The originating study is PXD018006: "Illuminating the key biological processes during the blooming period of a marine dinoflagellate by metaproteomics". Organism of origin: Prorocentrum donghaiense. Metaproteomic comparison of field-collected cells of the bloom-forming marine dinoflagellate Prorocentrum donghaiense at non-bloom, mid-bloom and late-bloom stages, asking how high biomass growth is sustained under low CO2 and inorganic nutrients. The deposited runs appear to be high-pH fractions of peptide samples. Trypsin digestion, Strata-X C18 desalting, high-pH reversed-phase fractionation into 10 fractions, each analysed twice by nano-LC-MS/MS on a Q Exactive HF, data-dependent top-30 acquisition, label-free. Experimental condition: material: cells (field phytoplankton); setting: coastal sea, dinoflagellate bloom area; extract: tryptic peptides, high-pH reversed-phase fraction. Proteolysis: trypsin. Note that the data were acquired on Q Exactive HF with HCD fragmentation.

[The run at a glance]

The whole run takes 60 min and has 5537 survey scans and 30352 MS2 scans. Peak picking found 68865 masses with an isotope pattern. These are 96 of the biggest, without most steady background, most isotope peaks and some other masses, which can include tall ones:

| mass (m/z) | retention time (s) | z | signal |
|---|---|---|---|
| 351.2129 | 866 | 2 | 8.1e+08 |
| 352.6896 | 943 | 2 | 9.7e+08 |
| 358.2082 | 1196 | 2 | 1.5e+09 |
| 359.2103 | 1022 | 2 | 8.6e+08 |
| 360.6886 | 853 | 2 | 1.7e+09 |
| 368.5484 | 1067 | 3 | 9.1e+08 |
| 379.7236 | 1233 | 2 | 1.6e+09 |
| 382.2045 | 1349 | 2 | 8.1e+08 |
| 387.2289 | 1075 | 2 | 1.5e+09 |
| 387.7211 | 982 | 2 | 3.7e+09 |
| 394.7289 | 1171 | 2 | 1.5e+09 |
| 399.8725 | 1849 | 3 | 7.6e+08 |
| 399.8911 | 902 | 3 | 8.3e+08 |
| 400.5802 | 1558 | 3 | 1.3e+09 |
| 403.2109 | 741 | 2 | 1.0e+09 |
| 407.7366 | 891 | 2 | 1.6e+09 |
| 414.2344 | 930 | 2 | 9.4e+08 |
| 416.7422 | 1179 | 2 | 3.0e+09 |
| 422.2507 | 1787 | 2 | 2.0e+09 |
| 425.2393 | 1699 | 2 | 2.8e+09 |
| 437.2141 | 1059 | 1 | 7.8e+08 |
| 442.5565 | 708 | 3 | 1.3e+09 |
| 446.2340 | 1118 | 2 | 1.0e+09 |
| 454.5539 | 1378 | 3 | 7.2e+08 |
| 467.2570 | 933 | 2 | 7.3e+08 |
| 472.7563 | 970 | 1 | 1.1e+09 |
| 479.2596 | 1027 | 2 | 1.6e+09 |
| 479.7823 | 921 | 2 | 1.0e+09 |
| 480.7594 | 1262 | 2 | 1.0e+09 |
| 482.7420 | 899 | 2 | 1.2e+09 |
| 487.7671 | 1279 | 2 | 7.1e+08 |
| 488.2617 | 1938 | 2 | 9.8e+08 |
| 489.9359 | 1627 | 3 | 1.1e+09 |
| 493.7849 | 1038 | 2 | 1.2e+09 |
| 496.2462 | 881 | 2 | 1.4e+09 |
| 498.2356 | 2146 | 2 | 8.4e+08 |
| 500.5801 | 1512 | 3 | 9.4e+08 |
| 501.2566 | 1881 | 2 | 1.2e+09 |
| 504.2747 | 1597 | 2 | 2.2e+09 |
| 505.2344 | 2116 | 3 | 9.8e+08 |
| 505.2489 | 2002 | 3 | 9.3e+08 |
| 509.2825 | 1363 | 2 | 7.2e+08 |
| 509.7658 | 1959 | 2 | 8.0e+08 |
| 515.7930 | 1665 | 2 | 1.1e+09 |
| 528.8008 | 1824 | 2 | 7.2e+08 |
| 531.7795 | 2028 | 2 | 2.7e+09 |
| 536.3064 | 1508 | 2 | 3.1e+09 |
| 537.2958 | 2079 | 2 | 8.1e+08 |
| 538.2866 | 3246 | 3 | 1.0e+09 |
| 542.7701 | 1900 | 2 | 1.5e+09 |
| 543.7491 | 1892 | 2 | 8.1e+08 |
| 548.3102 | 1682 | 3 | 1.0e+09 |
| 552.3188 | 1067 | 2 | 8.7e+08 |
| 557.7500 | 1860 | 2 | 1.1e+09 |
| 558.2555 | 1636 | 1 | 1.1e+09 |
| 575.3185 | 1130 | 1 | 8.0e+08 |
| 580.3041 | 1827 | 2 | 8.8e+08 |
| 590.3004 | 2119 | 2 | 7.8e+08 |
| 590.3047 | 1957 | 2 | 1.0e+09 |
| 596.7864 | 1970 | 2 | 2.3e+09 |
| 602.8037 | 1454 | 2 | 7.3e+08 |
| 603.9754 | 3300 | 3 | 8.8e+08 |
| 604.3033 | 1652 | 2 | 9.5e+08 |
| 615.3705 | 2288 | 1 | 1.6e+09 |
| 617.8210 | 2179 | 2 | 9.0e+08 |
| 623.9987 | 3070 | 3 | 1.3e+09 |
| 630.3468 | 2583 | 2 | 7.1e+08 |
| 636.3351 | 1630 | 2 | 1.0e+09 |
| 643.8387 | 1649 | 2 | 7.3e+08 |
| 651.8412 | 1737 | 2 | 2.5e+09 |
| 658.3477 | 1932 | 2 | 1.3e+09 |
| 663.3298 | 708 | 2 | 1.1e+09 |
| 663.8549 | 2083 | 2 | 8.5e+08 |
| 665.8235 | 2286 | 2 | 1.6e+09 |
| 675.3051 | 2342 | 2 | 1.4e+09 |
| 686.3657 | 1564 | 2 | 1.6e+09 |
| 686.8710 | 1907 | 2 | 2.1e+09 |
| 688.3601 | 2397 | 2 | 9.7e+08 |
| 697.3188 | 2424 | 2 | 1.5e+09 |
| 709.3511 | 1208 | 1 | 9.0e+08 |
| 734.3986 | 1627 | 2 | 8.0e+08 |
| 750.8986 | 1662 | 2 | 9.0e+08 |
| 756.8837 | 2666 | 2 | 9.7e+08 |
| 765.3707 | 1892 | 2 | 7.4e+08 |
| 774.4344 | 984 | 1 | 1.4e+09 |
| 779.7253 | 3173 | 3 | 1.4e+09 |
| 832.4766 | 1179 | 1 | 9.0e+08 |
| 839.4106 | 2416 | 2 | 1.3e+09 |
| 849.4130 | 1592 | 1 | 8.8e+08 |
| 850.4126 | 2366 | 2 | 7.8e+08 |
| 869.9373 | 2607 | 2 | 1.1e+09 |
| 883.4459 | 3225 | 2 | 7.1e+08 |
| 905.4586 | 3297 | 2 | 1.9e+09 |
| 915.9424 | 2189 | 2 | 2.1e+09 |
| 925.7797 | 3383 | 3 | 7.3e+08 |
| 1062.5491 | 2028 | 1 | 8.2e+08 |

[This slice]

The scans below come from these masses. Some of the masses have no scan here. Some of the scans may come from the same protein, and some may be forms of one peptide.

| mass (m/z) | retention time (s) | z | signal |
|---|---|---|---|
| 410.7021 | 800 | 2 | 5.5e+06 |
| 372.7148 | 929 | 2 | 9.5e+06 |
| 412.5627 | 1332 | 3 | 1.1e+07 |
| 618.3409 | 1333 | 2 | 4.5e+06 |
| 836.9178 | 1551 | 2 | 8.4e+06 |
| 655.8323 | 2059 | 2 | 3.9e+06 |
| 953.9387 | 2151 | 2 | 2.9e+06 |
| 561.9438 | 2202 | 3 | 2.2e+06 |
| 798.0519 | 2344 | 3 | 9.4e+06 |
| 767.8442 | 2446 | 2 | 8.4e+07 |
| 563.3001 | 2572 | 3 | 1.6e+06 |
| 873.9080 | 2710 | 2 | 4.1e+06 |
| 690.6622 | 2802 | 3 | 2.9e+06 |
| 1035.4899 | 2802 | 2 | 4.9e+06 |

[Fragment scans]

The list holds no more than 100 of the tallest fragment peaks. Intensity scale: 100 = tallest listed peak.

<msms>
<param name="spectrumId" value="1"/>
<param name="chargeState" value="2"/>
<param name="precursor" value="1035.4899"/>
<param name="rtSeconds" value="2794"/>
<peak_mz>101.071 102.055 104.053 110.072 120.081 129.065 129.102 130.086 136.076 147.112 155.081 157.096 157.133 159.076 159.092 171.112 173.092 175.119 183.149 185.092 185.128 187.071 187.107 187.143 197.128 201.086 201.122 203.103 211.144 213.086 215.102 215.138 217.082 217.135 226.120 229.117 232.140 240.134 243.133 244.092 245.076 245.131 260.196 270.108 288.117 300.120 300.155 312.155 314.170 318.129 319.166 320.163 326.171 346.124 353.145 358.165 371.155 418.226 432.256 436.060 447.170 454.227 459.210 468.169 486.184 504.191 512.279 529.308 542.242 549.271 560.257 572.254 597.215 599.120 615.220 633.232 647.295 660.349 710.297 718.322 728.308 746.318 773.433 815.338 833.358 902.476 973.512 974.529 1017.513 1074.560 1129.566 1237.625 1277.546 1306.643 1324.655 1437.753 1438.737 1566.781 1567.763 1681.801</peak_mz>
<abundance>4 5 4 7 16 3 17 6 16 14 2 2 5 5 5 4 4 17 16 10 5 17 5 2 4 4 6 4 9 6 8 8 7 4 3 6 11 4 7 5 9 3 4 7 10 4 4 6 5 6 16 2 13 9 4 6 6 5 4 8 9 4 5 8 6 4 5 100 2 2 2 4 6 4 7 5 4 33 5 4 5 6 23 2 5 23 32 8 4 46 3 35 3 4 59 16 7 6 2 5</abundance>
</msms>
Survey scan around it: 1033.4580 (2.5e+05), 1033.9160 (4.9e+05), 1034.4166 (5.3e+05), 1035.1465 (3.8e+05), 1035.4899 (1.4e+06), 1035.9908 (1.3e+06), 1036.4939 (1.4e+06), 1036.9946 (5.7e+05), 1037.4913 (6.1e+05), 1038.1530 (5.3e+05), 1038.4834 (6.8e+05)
Peak identities:
- 175.119: y1+ +R
- 232.140: y2+ +G
- 432.256: y4+ +LS
- 529.308: y5+ +P
- 660.349: y6+ +M
- 773.433: y7+ +L
- 902.476: y8+ +E
- 973.512: y9+ +A
- 1074.560: y10+ +T
- 1237.625: y11+ +Y
- 1324.655: y12+ +S
- 1566.781: y14+ +EL
- 1681.801: y15+ +D
- 187.071: b2+ +GE
- 288.117: b3+ +T
- 504.191: b5+ +TD
- 633.232: b6+ +E
- 746.318: b7+ +L
- 833.358: b8+ +S
- 512.279: y5-NH3+
- 1306.643: y12-H2O+
- 270.108: b3-H2O+
- 371.155: b4-H2O+
- 486.184: b5-H2O+
- 615.220: b6-H2O+
- 728.308: b7-H2O+
- 815.338: b8-H2O+
- 159.076: a2+
- 718.322: a7+
- 155.081: int. TA-H2O
- 173.092: int. TA
- 183.149: int. PL-CO
- 185.092: int. TT-H2O
- 201.086: int. AE
- 201.122: int. LS
- 203.103: int. TT
- 211.144: int. PL
- 215.138: int. EL-CO
- 217.082: int. TD
- 217.135: int. LM-CO
- 243.133: int. EL
- 245.076: int. DE
- 245.131: int. LM
- 300.120: int. TTD-H2O
- 314.170: int. AEL
- 318.129: int. TTD
- 346.124: int. TDE
- 447.170: int. ETTD
- 459.210: int. TDEL
- 102.055: immonium E
- 104.053: immonium M
- 136.076: immonium Y
Assignment: GETTDELSYTAELMPLSGR
Chance of being right: 0.99
Also possible: nothing close
From: Plastid lipid-associated protein/fibrillin conserved domain-containing protein (PCOR1329_LOCUS65370, A0ABN9WA17, Prorocentrum cordatum)

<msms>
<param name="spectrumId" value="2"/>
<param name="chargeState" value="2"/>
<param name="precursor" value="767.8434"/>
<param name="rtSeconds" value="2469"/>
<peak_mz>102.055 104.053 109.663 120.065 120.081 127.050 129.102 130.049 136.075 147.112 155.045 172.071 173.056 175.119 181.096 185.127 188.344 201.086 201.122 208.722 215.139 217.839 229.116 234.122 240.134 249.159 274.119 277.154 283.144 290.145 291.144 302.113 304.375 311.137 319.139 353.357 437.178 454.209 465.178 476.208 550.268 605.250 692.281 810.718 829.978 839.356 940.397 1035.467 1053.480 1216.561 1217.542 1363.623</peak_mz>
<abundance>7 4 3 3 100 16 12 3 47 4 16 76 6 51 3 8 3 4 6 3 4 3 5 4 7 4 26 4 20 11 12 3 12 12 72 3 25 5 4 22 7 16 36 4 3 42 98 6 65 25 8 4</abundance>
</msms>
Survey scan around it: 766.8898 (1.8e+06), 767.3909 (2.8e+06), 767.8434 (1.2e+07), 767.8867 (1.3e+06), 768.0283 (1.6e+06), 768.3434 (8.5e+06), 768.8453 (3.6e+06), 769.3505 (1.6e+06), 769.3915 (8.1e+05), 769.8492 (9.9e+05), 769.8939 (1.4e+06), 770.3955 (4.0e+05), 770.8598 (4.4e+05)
Peak identities:
- 175.119: y1+ +R
- 290.145: y2+ +D
- 476.208: y4+ +GE
- 605.250: y5+ +E
- 692.281: y6+ +S
- 839.356: y7+ +F
- 940.397: y8+ +T
- 1053.480: y9+ +L
- 1363.623: y11+ +FY
- 172.071: b2+ +GN
- 319.139: b3+ +F
- 1035.467: y9-H2O+
- 155.045: b2-NH3+
- 302.113: b3-NH3+
- 465.178: b4-NH3+
- 291.144: a3+
- 215.139: int. LT
- 249.159: int. YL-CO
- 277.154: int. YL
- 283.144: int. FY-CO
- 311.137: int. FY
- 102.055: immonium E
- 120.081: immonium F
- 136.075: immonium Y
Assignment: GNFYLTFSEGEDR
Chance of being right: 0.99
Also possible: nothing close
From: Photosynthesis system II assembly factor Ycf48/Hcf136-like domain-containing protein (PCOR1329_LOCUS42179, A0ABN9TTD9, Prorocentrum cordatum)

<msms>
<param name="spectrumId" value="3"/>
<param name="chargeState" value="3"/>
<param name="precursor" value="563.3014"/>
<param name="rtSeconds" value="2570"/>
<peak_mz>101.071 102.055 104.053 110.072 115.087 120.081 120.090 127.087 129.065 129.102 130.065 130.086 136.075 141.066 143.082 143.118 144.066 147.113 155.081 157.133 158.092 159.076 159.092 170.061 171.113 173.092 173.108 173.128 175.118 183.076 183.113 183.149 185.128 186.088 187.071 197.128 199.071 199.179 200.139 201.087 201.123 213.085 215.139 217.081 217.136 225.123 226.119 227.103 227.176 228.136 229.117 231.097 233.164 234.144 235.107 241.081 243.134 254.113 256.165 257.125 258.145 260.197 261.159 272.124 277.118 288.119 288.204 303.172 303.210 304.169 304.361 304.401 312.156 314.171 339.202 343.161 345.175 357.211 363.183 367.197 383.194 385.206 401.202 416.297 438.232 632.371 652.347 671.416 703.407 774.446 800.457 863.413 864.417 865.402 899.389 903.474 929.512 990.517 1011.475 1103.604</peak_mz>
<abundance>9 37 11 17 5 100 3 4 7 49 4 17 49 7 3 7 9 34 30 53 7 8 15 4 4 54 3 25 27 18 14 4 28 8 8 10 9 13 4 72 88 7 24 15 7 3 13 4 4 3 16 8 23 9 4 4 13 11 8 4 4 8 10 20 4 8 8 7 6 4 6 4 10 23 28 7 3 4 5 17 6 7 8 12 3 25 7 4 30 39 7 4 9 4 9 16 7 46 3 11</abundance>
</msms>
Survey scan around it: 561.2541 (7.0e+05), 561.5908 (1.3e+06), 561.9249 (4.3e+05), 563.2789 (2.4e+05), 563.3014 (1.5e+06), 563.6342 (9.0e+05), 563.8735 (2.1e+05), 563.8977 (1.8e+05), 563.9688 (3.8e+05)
Peak identities:
- 147.113: y1+ +K
- 303.210: y2+ +R
- 416.297: y3+ +L
- 632.371: y5+ +SE
- 703.407: y6+ +A
- 774.446: y7+ +A
- 903.474: y8+ +E
- 990.517: y9+ +S
- 1103.604: y10+ +L
- 652.347: y12++ +AE
- 201.087: b2+ +EA
- 272.124: b3+ +A
- 385.206: b4+ +I
- 129.102: y1-H2O+
- 130.086: y1-NH3+
- 200.139: y3-NH3++
- 183.076: b2-H2O+
- 254.113: b3-H2O+
- 367.197: b4-H2O+
- 438.232: b5-H2O+
- 102.055: a1+
- 173.092: a2+
- 357.211: a4+
- 256.165: int. AAI
- 288.119: int. SEA
- 314.171: int. IAE
- 401.202: int. AELS
Assignment: EAAIAELSEAASELRK
Chance of being right: 0.99
Also possible: nothing close
From: Uncharacterized protein (PCOR1329_LOCUS71822, A0ABN9X0B4, Prorocentrum cordatum)

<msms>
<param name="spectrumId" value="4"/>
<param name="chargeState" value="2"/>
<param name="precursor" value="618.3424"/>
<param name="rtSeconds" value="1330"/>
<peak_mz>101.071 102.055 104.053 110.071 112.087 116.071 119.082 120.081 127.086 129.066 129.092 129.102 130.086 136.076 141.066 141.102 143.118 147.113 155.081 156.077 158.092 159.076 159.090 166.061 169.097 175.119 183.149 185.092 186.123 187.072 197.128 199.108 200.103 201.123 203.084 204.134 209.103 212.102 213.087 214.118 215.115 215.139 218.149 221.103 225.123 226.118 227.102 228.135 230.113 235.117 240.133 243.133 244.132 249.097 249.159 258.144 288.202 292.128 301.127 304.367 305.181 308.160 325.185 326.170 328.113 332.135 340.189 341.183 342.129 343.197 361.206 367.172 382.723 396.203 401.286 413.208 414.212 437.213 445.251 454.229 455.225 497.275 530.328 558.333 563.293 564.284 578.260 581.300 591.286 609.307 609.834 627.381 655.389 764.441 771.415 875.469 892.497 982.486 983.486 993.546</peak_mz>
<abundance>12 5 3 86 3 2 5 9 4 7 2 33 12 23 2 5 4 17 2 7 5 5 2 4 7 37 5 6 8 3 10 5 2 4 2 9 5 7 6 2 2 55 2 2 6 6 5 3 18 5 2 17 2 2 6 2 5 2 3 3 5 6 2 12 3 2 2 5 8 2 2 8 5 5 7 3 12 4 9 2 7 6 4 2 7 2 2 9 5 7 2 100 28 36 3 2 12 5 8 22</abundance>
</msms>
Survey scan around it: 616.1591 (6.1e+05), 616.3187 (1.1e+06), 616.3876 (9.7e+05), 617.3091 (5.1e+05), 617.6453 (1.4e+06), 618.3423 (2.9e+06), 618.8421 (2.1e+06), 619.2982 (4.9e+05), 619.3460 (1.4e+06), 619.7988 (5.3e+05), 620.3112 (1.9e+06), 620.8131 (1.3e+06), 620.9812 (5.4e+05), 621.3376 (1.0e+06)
Peak identities:
- 175.119: y1+ +R
- 288.202: y2+ +L
- 401.286: y3+ +I
- 530.328: y4+ +E
- 627.381: y5+ +P
- 764.441: y6+ +H
- 382.723: y6++
- 892.497: y7+ +Q
- 993.546: y8+ +T
- 497.275: y8++
- 243.133: b2+ +EI
- 158.092: y1-NH3+
- 875.469: y7-NH3+
- 225.123: b2-H2O+
- 326.170: b3-H2O+
- 454.229: b4-H2O+
- 591.286: b5-H2O+
- 102.055: a1+
- 215.139: a2+
- 199.108: int. PE-CO
- 212.102: int. TQ-H2O
- 227.102: int. PE
- 230.113: int. TQ
- 235.117: int. HP
- 325.185: int. ITQ-H2O
- 340.189: int. PEI
- 343.197: int. ITQ
- 367.172: int. TQH
- 101.071: immonium Q
- 110.071: immonium H
- 112.087: immonium R-NH3
Assignment: EITQHPEILR
Chance of being right: 0.99
Also possible: nothing close
From: Uncharacterized protein (PCOR1329_LOCUS31095, A0ABN9SNF4, Prorocentrum cordatum)

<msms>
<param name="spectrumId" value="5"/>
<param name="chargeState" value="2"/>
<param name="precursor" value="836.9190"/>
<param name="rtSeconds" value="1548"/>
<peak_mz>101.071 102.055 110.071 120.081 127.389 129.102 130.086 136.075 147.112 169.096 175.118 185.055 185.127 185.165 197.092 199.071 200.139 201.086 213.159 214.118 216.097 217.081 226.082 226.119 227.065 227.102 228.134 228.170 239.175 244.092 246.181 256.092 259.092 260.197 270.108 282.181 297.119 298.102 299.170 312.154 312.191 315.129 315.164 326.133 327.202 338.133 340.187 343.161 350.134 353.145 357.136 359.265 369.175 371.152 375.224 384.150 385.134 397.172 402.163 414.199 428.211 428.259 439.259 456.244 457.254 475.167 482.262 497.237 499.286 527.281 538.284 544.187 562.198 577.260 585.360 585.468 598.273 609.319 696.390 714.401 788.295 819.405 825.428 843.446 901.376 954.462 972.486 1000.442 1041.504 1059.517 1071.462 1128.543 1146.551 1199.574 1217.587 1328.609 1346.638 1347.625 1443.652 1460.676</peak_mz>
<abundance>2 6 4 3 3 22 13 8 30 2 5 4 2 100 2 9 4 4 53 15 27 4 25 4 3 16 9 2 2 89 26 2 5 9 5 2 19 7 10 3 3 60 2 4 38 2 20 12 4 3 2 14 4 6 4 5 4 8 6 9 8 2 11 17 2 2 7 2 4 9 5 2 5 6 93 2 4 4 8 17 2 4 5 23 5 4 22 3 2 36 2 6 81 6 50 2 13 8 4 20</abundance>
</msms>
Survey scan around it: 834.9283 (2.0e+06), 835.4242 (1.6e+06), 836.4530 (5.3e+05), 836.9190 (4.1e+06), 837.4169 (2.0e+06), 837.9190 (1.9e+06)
Peak identities:
- 147.112: y1+ +K
- 246.181: y2+ +V
- 359.265: y3+ +I
- 585.360: y5+ +PE
- 714.401: y6+ +E
- 843.446: y7+ +E
- 972.486: y8+ +E
- 1059.517: y9+ +S
- 1146.551: y10+ +S
- 1217.587: y11+ +A
- 1346.638: y12+ +E
- 1460.676: y13+ +N
- 213.159: b2+ +LV
- 327.202: b3+ +N
- 456.244: b4+ +E
- 527.281: b5+ +A
- 129.102: y1-H2O+
- 130.086: y1-NH3+
- 228.170: y2-H2O+
- 696.390: y6-H2O+
- 825.428: y7-H2O+
- 1041.504: y9-H2O+
- 1128.543: y10-H2O+
- 1199.574: y11-H2O+
- 1328.609: y12-H2O+
- 1443.652: y13-NH3+
- 185.165: a2+
- 499.286: a5+
- 199.071: int. SE-H2O
- 201.086: int. EA
- 214.118: int. VN
- 216.097: int. NE-CO
- 217.081: int. SE
- 226.082: int. NE-H2O
- 227.102: int. EP
- 244.092: int. NE
- 259.092: int. EE
- 297.119: int. NEA-H2O
- 315.129: int. NEA
- 340.187: int. PEI
- 343.161: int. VNE
- 402.163: int. NEAS
- 414.199: int. VNEA
- 475.167: int. SEEE
- 102.055: immonium E
Assignment: LVNEASSEEEPEIVK
Chance of being right: 0.99
Also possible: nothing close
From: fructose-bisphosphatase (PCOR1329_LOCUS69650, A0ABN9WTR9, Prorocentrum cordatum)

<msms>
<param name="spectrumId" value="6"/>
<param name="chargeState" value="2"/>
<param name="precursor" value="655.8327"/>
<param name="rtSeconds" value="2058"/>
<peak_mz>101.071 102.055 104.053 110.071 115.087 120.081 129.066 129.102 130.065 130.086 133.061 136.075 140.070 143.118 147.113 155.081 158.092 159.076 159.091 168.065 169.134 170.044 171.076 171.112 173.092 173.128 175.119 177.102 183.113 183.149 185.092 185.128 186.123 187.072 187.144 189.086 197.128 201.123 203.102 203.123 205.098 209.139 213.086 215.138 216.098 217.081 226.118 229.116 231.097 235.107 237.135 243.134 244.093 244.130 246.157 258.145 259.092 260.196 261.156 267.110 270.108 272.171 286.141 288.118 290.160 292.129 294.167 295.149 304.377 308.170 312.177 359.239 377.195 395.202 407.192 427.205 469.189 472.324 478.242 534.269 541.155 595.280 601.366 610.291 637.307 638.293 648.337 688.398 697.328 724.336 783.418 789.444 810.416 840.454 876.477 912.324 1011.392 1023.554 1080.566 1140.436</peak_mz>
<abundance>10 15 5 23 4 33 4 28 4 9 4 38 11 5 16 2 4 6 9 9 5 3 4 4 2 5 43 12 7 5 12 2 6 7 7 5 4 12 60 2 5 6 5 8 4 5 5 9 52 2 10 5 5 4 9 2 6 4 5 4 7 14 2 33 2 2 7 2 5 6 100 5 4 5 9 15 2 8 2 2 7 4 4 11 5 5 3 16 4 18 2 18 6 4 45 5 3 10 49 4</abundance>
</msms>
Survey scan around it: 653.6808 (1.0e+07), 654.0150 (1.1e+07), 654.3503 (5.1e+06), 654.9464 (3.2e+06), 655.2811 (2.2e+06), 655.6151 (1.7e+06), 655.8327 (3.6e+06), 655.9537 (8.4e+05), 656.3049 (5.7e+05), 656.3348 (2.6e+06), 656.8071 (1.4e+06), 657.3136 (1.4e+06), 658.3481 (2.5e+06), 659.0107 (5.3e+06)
Peak identities:
- 175.119: y1+ +R
- 246.157: y2+ +A
- 359.239: y3+ +I
- 472.324: y4+ +L
- 601.366: y5+ +E
- 688.398: y6+ +S
- 789.444: y7+ +T
- 876.477: y8+ +S
- 1023.554: y9+ +F
- 1080.566: y10+ +G
- 231.097: b2+ +TE
- 288.118: b3+ +G
- 158.092: y1-NH3+
- 213.086: b2-H2O+
- 270.108: b3-H2O+
- 203.102: a2+
- 292.129: int. GFS
- 102.055: immonium E
- 120.081: immonium F
Assignment: TEGFSTSELIAR
Chance of being right: 0.99
Also possible: nothing close
From: ethanolamine-phosphate cytidylyltransferase (PCOR1329_LOCUS66879, A0ABN9WJ79, Prorocentrum cordatum)

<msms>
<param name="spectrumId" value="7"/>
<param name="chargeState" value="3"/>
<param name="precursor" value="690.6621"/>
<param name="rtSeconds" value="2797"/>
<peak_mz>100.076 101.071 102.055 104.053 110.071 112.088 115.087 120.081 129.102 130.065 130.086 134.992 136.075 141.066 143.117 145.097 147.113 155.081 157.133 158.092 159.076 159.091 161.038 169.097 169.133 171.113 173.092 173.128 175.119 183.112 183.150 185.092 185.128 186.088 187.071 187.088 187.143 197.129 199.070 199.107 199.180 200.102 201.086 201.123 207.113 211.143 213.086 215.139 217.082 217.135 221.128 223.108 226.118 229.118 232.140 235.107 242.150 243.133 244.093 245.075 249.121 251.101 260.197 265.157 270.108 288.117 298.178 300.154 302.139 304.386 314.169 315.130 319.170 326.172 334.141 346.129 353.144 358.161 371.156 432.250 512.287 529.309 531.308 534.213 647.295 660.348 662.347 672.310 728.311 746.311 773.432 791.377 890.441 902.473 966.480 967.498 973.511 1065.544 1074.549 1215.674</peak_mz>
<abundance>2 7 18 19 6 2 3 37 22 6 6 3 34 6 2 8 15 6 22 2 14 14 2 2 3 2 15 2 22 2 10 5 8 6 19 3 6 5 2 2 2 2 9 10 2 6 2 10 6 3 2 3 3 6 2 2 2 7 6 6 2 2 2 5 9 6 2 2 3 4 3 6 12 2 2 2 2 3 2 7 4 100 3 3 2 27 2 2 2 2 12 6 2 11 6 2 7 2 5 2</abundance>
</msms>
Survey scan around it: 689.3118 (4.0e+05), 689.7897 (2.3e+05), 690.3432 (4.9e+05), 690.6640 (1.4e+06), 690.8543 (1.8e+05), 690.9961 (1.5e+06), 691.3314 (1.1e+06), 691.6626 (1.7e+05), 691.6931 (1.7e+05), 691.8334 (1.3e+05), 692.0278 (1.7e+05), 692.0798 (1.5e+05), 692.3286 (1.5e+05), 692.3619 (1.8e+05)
Same neutral mass as scan 1, at another charge and at about the same time. Recurring here: scan 1's y2+, y4+, y5+, y6+, y7+, y8+, y9+ and y10+.
Peak identities:
- 175.119: y1+ +R
- 232.140: y2+ +G
- 319.170: y3+ +S
- 432.250: y4+ +L
- 529.309: y5+ +P
- 265.157: y5++
- 660.348: y6+ +M
- 773.432: y7+ +L
- 902.473: y8+ +E
- 973.511: y9+ +A
- 1074.549: y10+ +T
- 187.071: b2+ +GE
- 288.117: b3+ +T
- 746.311: b7+
- 158.092: y1-NH3+
- 512.287: y5-NH3+
- 270.108: b3-H2O+
- 371.156: b4-H2O+
- 728.311: b7-H2O+
- 159.076: a2+
- 145.097: int. TA-CO
- 155.081: int. TA-H2O
- 173.092: int. TA
- 173.128: int. LS-CO
- 183.112: int. LS-H2O
- 183.150: int. PL-CO
- 199.070: int. TD-H2O
- 201.086: int. AE
- 201.123: int. LS
- 211.143: int. PL
- 215.139: int. EL-CO
- 217.082: int. TD
- 223.108: int. SY-CO
- 243.133: int. EL
- 245.075: int. DE
- 251.101: int. SY
- 314.169: int. AEL
- 358.161: int. DEL
- 102.055: immonium E
- 104.053: immonium M
- 112.088: immonium R-NH3
- 136.075: immonium Y
Assignment: GETTDELSYTAELMPLSGR
Chance of being right: 0.99
Also possible: nothing close
From: Plastid lipid-associated protein/fibrillin conserved domain-containing protein (PCOR1329_LOCUS65370, A0ABN9WA17, Prorocentrum cordatum)

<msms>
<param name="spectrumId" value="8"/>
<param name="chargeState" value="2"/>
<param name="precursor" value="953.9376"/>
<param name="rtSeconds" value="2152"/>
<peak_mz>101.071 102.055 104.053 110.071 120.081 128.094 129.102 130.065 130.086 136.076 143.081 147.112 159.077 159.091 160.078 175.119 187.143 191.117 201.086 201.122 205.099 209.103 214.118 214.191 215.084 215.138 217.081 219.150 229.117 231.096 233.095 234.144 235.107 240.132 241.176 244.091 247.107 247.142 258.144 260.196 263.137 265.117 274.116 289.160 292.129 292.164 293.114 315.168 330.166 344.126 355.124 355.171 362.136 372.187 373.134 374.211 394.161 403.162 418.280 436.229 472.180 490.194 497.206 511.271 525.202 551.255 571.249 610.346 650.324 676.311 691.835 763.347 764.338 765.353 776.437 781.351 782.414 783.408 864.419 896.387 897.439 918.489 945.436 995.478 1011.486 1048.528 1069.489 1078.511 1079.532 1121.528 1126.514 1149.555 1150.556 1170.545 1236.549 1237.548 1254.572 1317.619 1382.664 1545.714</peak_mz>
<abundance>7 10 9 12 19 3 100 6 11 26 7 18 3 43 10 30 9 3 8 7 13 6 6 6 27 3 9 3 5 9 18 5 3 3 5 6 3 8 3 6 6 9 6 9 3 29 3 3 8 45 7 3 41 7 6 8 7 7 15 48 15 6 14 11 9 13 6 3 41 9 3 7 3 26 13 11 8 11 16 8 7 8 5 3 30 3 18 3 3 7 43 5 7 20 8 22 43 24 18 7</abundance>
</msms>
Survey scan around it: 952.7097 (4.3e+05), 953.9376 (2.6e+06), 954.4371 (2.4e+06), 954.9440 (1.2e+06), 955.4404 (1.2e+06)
Peak identities:
- 175.119: y1+ +R
- 289.160: y2+ +N
- 436.229: y3+ +F
- 551.255: y4+ +D
- 650.324: y5+ +V
- 765.353: y6+ +D
- 864.419: y7+ +V
- 1011.486: y8+ +F
- 1126.514: y9+ +D
- 1254.572: y10+ +Q
- 1382.664: y11+ +K
- 691.835: y11++
- 1545.714: y12+ +Y
- 233.095: b2+ +MT
- 362.136: b3+ +E
- 525.202: b4+ +Y
- 781.351: b6+ +KQ
- 896.387: b7+ +D
- 1236.549: y10-H2O+
- 1237.548: y10-NH3+
- 215.084: b2-H2O+
- 344.126: b3-H2O+
- 763.347: b6-H2O+
- 205.099: a2+
- 497.206: a4+
- 219.150: int. FV-CO
- 231.096: int. TE
- 244.091: int. QD
- 247.142: int. FV
- 265.117: int. EY-CO
- 292.164: int. YK
- 293.114: int. EY
- 372.187: int. KQD
- 394.161: int. TEY
- 101.071: immonium Q
- 102.055: immonium E
- 104.053: immonium M
- 120.081: immonium F
- 136.076: immonium Y
Assignment: MTEYKQDFVDVDFNR
Chance of being right: 0.99
Also possible: nothing close
From: EF-hand domain-containing protein (PCOR1329_LOCUS16355, A0ABN9R347, Prorocentrum cordatum)

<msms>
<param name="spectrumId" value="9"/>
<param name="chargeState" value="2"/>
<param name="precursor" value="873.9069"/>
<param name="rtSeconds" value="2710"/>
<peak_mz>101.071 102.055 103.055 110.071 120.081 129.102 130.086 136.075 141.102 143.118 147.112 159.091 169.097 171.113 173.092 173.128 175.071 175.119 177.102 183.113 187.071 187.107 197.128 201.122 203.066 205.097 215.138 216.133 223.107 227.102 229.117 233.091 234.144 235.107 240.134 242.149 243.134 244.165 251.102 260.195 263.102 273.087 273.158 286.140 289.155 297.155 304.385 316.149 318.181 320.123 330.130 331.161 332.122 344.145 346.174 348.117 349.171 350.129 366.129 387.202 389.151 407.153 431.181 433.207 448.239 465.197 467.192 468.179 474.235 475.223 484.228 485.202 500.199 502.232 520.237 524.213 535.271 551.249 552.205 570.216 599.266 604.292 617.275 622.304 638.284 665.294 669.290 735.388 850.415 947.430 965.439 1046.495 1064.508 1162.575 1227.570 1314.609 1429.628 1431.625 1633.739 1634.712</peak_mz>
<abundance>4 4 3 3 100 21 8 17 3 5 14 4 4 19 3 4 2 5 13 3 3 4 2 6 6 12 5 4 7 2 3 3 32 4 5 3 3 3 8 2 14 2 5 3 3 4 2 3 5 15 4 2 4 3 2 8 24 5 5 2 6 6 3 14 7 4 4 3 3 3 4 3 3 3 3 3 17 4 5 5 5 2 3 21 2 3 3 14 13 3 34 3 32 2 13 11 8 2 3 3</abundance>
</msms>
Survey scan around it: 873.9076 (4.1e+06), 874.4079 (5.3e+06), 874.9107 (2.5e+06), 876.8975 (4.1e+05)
Peak identities:
- 147.112: y1+ +K
- 234.144: y2+ +S
- 349.171: y3+ +D
- 448.239: y4+ +V
- 535.271: y5+ +S
- 622.304: y6+ +S
- 735.388: y7+ +L
- 850.415: y8+ +D
- 965.439: y9+ +D
- 1064.508: y10+ +V
- 1227.570: y11+ +Y
- 1314.609: y12+ +S
- 1429.628: y13+ +D
- 171.113: b2+ +IG
- 318.181: b3+ +F
- 433.207: b4+ +D
- 520.237: b5+ +S
- 129.102: y1-H2O+
- 130.086: y1-NH3+
- 216.133: y2-H2O+
- 331.161: y3-H2O+
- 604.292: y6-H2O+
- 947.430: y9-H2O+
- 1046.495: y10-H2O+
- 502.232: b5-H2O+
- 665.294: b6-H2O+
- 143.118: a2+
- 169.097: int. SV-H2O
- 173.128: int. LS-CO
- 175.071: int. SS
- 177.102: int. GF-CO
- 183.113: int. LS-H2O
- 187.107: int. SV
- 201.122: int. LS
- 203.066: int. DS
- 205.097: int. GF
- 223.107: int. SY-CO
- 229.117: int. DL
- 233.091: int. SY-H2O
- 235.107: int. FD-CO
- 251.102: int. SY
- 263.102: int. FD
- 316.149: int. DLS
- 320.123: int. GFD
- 330.130: int. VDD
- 344.145: int. DDL
- 348.117: int. DSY-H2O
- 366.129: int. DSY
- 407.153: int. GFDS
- 465.197: int. DSYV
- 120.081: immonium F
- 136.075: immonium Y
Assignment: IGFDSYVDDLSSVDSK
Chance of being right: 0.75
Also possible: nothing close

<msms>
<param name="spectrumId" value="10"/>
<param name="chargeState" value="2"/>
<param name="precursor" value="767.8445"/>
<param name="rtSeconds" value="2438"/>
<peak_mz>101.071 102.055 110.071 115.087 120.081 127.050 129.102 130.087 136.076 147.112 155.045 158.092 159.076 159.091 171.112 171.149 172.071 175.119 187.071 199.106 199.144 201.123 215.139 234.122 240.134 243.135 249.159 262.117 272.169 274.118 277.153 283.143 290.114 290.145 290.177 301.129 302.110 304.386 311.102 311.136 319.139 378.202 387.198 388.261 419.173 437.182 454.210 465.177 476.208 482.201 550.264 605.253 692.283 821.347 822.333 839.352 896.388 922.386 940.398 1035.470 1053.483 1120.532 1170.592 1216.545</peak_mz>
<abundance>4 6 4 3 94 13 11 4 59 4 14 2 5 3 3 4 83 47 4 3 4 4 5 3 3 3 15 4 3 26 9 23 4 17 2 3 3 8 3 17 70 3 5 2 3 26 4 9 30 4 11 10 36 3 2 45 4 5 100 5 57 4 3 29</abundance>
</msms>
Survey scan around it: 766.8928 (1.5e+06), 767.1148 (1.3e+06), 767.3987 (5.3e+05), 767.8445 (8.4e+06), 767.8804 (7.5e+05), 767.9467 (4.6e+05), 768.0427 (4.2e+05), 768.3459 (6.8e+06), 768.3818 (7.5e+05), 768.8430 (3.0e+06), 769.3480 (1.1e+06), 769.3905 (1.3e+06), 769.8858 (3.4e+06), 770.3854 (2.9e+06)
Same precursor as scan 2. Recurring here: scan 2's y1+, y2+, y4+, y5+, y6+, y7+, y8+ and y9+.
Peak identities:
- 175.119: y1+ +R
- 290.145: y2+ +D
- 476.208: y4+ +GE
- 605.253: y5+ +E
- 692.283: y6+ +S
- 839.352: y7+ +F
- 940.398: y8+ +T
- 1053.483: y9+ +L
- 1216.545: y10+ +Y
- 172.071: b2+ +GN
- 319.139: b3+ +F
- 482.201: b4+ +Y
- 158.092: y1-NH3+
- 821.347: y7-H2O+
- 922.386: y8-H2O+
- 1035.470: y9-H2O+
- 155.045: b2-NH3+
- 301.129: b3-H2O+
- 302.110: b3-NH3+
- 465.177: b4-NH3+
- 454.210: a4+
- 159.076: int. EG-CO
- 187.071: int. EG
- 215.139: int. LT
- 234.122: int. NF-CO
- 249.159: int. YL-CO
- 262.117: int. NF
- 277.153: int. YL
- 283.143: int. FY-CO
- 311.136: int. FY
- 378.202: int. YLT
- 102.055: immonium E
- 120.081: immonium F
- 136.076: immonium Y
Assignment: GNFYLTFSEGEDR
Chance of being right: 0.99
Also possible: nothing close
From: Photosynthesis system II assembly factor Ycf48/Hcf136-like domain-containing protein (PCOR1329_LOCUS42179, A0ABN9TTD9, Prorocentrum cordatum)

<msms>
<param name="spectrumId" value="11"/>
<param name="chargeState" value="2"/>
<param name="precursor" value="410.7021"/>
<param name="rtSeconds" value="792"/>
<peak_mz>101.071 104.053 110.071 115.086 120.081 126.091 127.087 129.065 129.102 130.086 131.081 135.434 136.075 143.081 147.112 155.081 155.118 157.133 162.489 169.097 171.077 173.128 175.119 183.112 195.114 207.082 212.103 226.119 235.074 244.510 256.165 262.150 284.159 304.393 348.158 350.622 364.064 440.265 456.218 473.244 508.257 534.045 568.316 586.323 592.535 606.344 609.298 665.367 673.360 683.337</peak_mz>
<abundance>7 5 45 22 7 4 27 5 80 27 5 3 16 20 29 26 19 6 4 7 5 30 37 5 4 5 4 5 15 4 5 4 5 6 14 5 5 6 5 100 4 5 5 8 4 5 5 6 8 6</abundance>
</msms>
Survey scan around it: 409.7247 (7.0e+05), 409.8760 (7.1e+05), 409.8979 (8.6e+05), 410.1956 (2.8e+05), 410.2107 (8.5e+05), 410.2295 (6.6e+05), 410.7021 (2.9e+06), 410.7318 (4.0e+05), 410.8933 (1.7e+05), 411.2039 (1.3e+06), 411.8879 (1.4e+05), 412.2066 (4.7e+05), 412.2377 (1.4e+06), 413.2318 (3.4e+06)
Peak identities:
- 175.119: y1+ +R
- 262.150: y2+ +S
- 473.244: y4+ +PN
- 586.323: y5+ +L
- 673.360: y6+ +S
- 235.074: b2+ +M[Oxidation]S
- 348.158: b3+ +L
- 456.218: y4-NH3+
- 568.316: y5-H2O+
- 171.077: b2-CH4SO+
- 284.159: b3-CH4SO+
- 104.053: immonium M
Assignment: M[Oxidation]SLPNSR
Chance of being right: 0.80
Also possible: nothing close
From: ATP-dependent Clp protease proteolytic subunit (PCOR1329_LOCUS13521, A0ABN9QQM7, Prorocentrum cordatum), if the peptide is right

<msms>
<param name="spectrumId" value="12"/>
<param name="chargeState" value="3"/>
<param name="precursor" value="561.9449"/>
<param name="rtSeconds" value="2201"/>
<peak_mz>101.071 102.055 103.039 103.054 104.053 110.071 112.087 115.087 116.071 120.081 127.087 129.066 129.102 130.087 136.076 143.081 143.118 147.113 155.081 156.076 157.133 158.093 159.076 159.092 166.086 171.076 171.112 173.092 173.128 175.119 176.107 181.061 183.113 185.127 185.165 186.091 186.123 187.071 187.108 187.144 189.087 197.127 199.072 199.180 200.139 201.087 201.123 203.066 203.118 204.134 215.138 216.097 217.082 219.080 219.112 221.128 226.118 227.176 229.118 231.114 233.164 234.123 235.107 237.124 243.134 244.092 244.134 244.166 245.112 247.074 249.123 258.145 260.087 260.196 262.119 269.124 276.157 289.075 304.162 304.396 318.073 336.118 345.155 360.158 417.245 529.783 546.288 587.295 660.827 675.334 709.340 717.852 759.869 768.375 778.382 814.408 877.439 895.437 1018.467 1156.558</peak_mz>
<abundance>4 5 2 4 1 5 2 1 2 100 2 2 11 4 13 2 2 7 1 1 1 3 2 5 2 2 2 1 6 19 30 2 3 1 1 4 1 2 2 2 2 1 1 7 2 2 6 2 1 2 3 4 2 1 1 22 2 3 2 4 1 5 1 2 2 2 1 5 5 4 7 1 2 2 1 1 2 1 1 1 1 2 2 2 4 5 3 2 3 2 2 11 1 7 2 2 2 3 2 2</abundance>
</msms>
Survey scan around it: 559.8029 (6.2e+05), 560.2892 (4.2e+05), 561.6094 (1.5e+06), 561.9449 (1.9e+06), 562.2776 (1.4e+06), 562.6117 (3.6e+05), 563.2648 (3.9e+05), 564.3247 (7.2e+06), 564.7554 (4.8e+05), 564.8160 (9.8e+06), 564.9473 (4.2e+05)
Peak identities:
- 175.119: y1+ +R
- 304.162: y2+ +E
- 417.245: y3+ +I
- 546.288: y4+ +E
- 675.334: y5+ +E
- 529.783: y8++ +QVR
- 587.295: y9++ +D
- 660.827: y10++ +F
- 717.852: y11++ +N
- 768.375: y12++ +T
- 249.123: b2+ +FT
- 158.093: y1-NH3+
- 814.408: y6-NH3+
- 1156.558: y9-NH3+
- 709.340: y11-NH3++
- 759.869: y12-NH3++
- 231.114: b2-H2O+
- 345.155: b3-H2O+
- 221.128: a2+
- 215.138: int. EI-CO
- 216.097: int. TN
- 234.123: int. NF-CO
- 243.134: int. EI
- 244.092: int. DQ
- 262.119: int. NF
- 101.071: immonium Q
- 102.055: immonium E
- 112.087: immonium R-NH3
- 120.081: immonium F
Assignment: FTNFDQVREEIER at M+1
Chance of being right: 0.99
Also possible: nothing close
From: Dynamin-type G domain-containing protein (PCOR1329_LOCUS7105, A0ABN9PYD6, Prorocentrum cordatum)

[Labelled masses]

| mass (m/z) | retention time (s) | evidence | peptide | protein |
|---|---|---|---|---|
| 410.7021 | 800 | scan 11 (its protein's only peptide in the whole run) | M[Oxidation]SLPNSR (uncertain) | ATP-dependent Clp protease proteolytic subunit (A0ABN9QQM7), if the peptide is right (rests on one peptide) |
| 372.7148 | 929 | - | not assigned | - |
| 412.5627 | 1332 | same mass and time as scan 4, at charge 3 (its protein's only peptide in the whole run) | EITQHPEILR | Uncharacterized protein (A0ABN9SNF4) (rests on one peptide) |
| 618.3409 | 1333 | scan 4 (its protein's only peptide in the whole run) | EITQHPEILR | Uncharacterized protein (A0ABN9SNF4) (rests on one peptide) |
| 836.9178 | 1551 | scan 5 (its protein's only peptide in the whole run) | LVNEASSEEEPEIVK | fructose-bisphosphatase (A0ABN9WTR9) (rests on one peptide) |
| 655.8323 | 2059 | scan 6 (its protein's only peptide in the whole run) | TEGFSTSELIAR | ethanolamine-phosphate cytidylyltransferase (A0ABN9WJ79) (rests on one peptide) |
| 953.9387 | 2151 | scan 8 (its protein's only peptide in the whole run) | MTEYKQDFVDVDFNR | EF-hand domain-containing protein (A0ABN9R347) (rests on one peptide) |
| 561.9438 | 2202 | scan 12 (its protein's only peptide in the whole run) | FTNFDQVREEIER at M+1 | Dynamin-type G domain-containing protein (A0ABN9PYD6) (rests on one peptide) |
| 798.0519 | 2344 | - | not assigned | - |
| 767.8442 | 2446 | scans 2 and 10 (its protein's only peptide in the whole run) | GNFYLTFSEGEDR | Photosynthesis system II assembly factor Ycf48/Hcf136-like domain-containing protein (A0ABN9TTD9) (rests on one peptide) |
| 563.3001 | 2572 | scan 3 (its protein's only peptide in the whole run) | EAAIAELSEAASELRK | Uncharacterized protein (A0ABN9X0B4) (rests on one peptide) |
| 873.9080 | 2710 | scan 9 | IGFDSYVDDLSSVDSK (uncertain) | - |
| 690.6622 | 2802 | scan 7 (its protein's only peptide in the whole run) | GETTDELSYTAELMPLSGR | Plastid lipid-associated protein/fibrillin conserved domain-containing protein (A0ABN9WA17) (rests on one peptide) |
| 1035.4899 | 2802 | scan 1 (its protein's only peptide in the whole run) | GETTDELSYTAELMPLSGR | Plastid lipid-associated protein/fibrillin conserved domain-containing protein (A0ABN9WA17) (rests on one peptide) |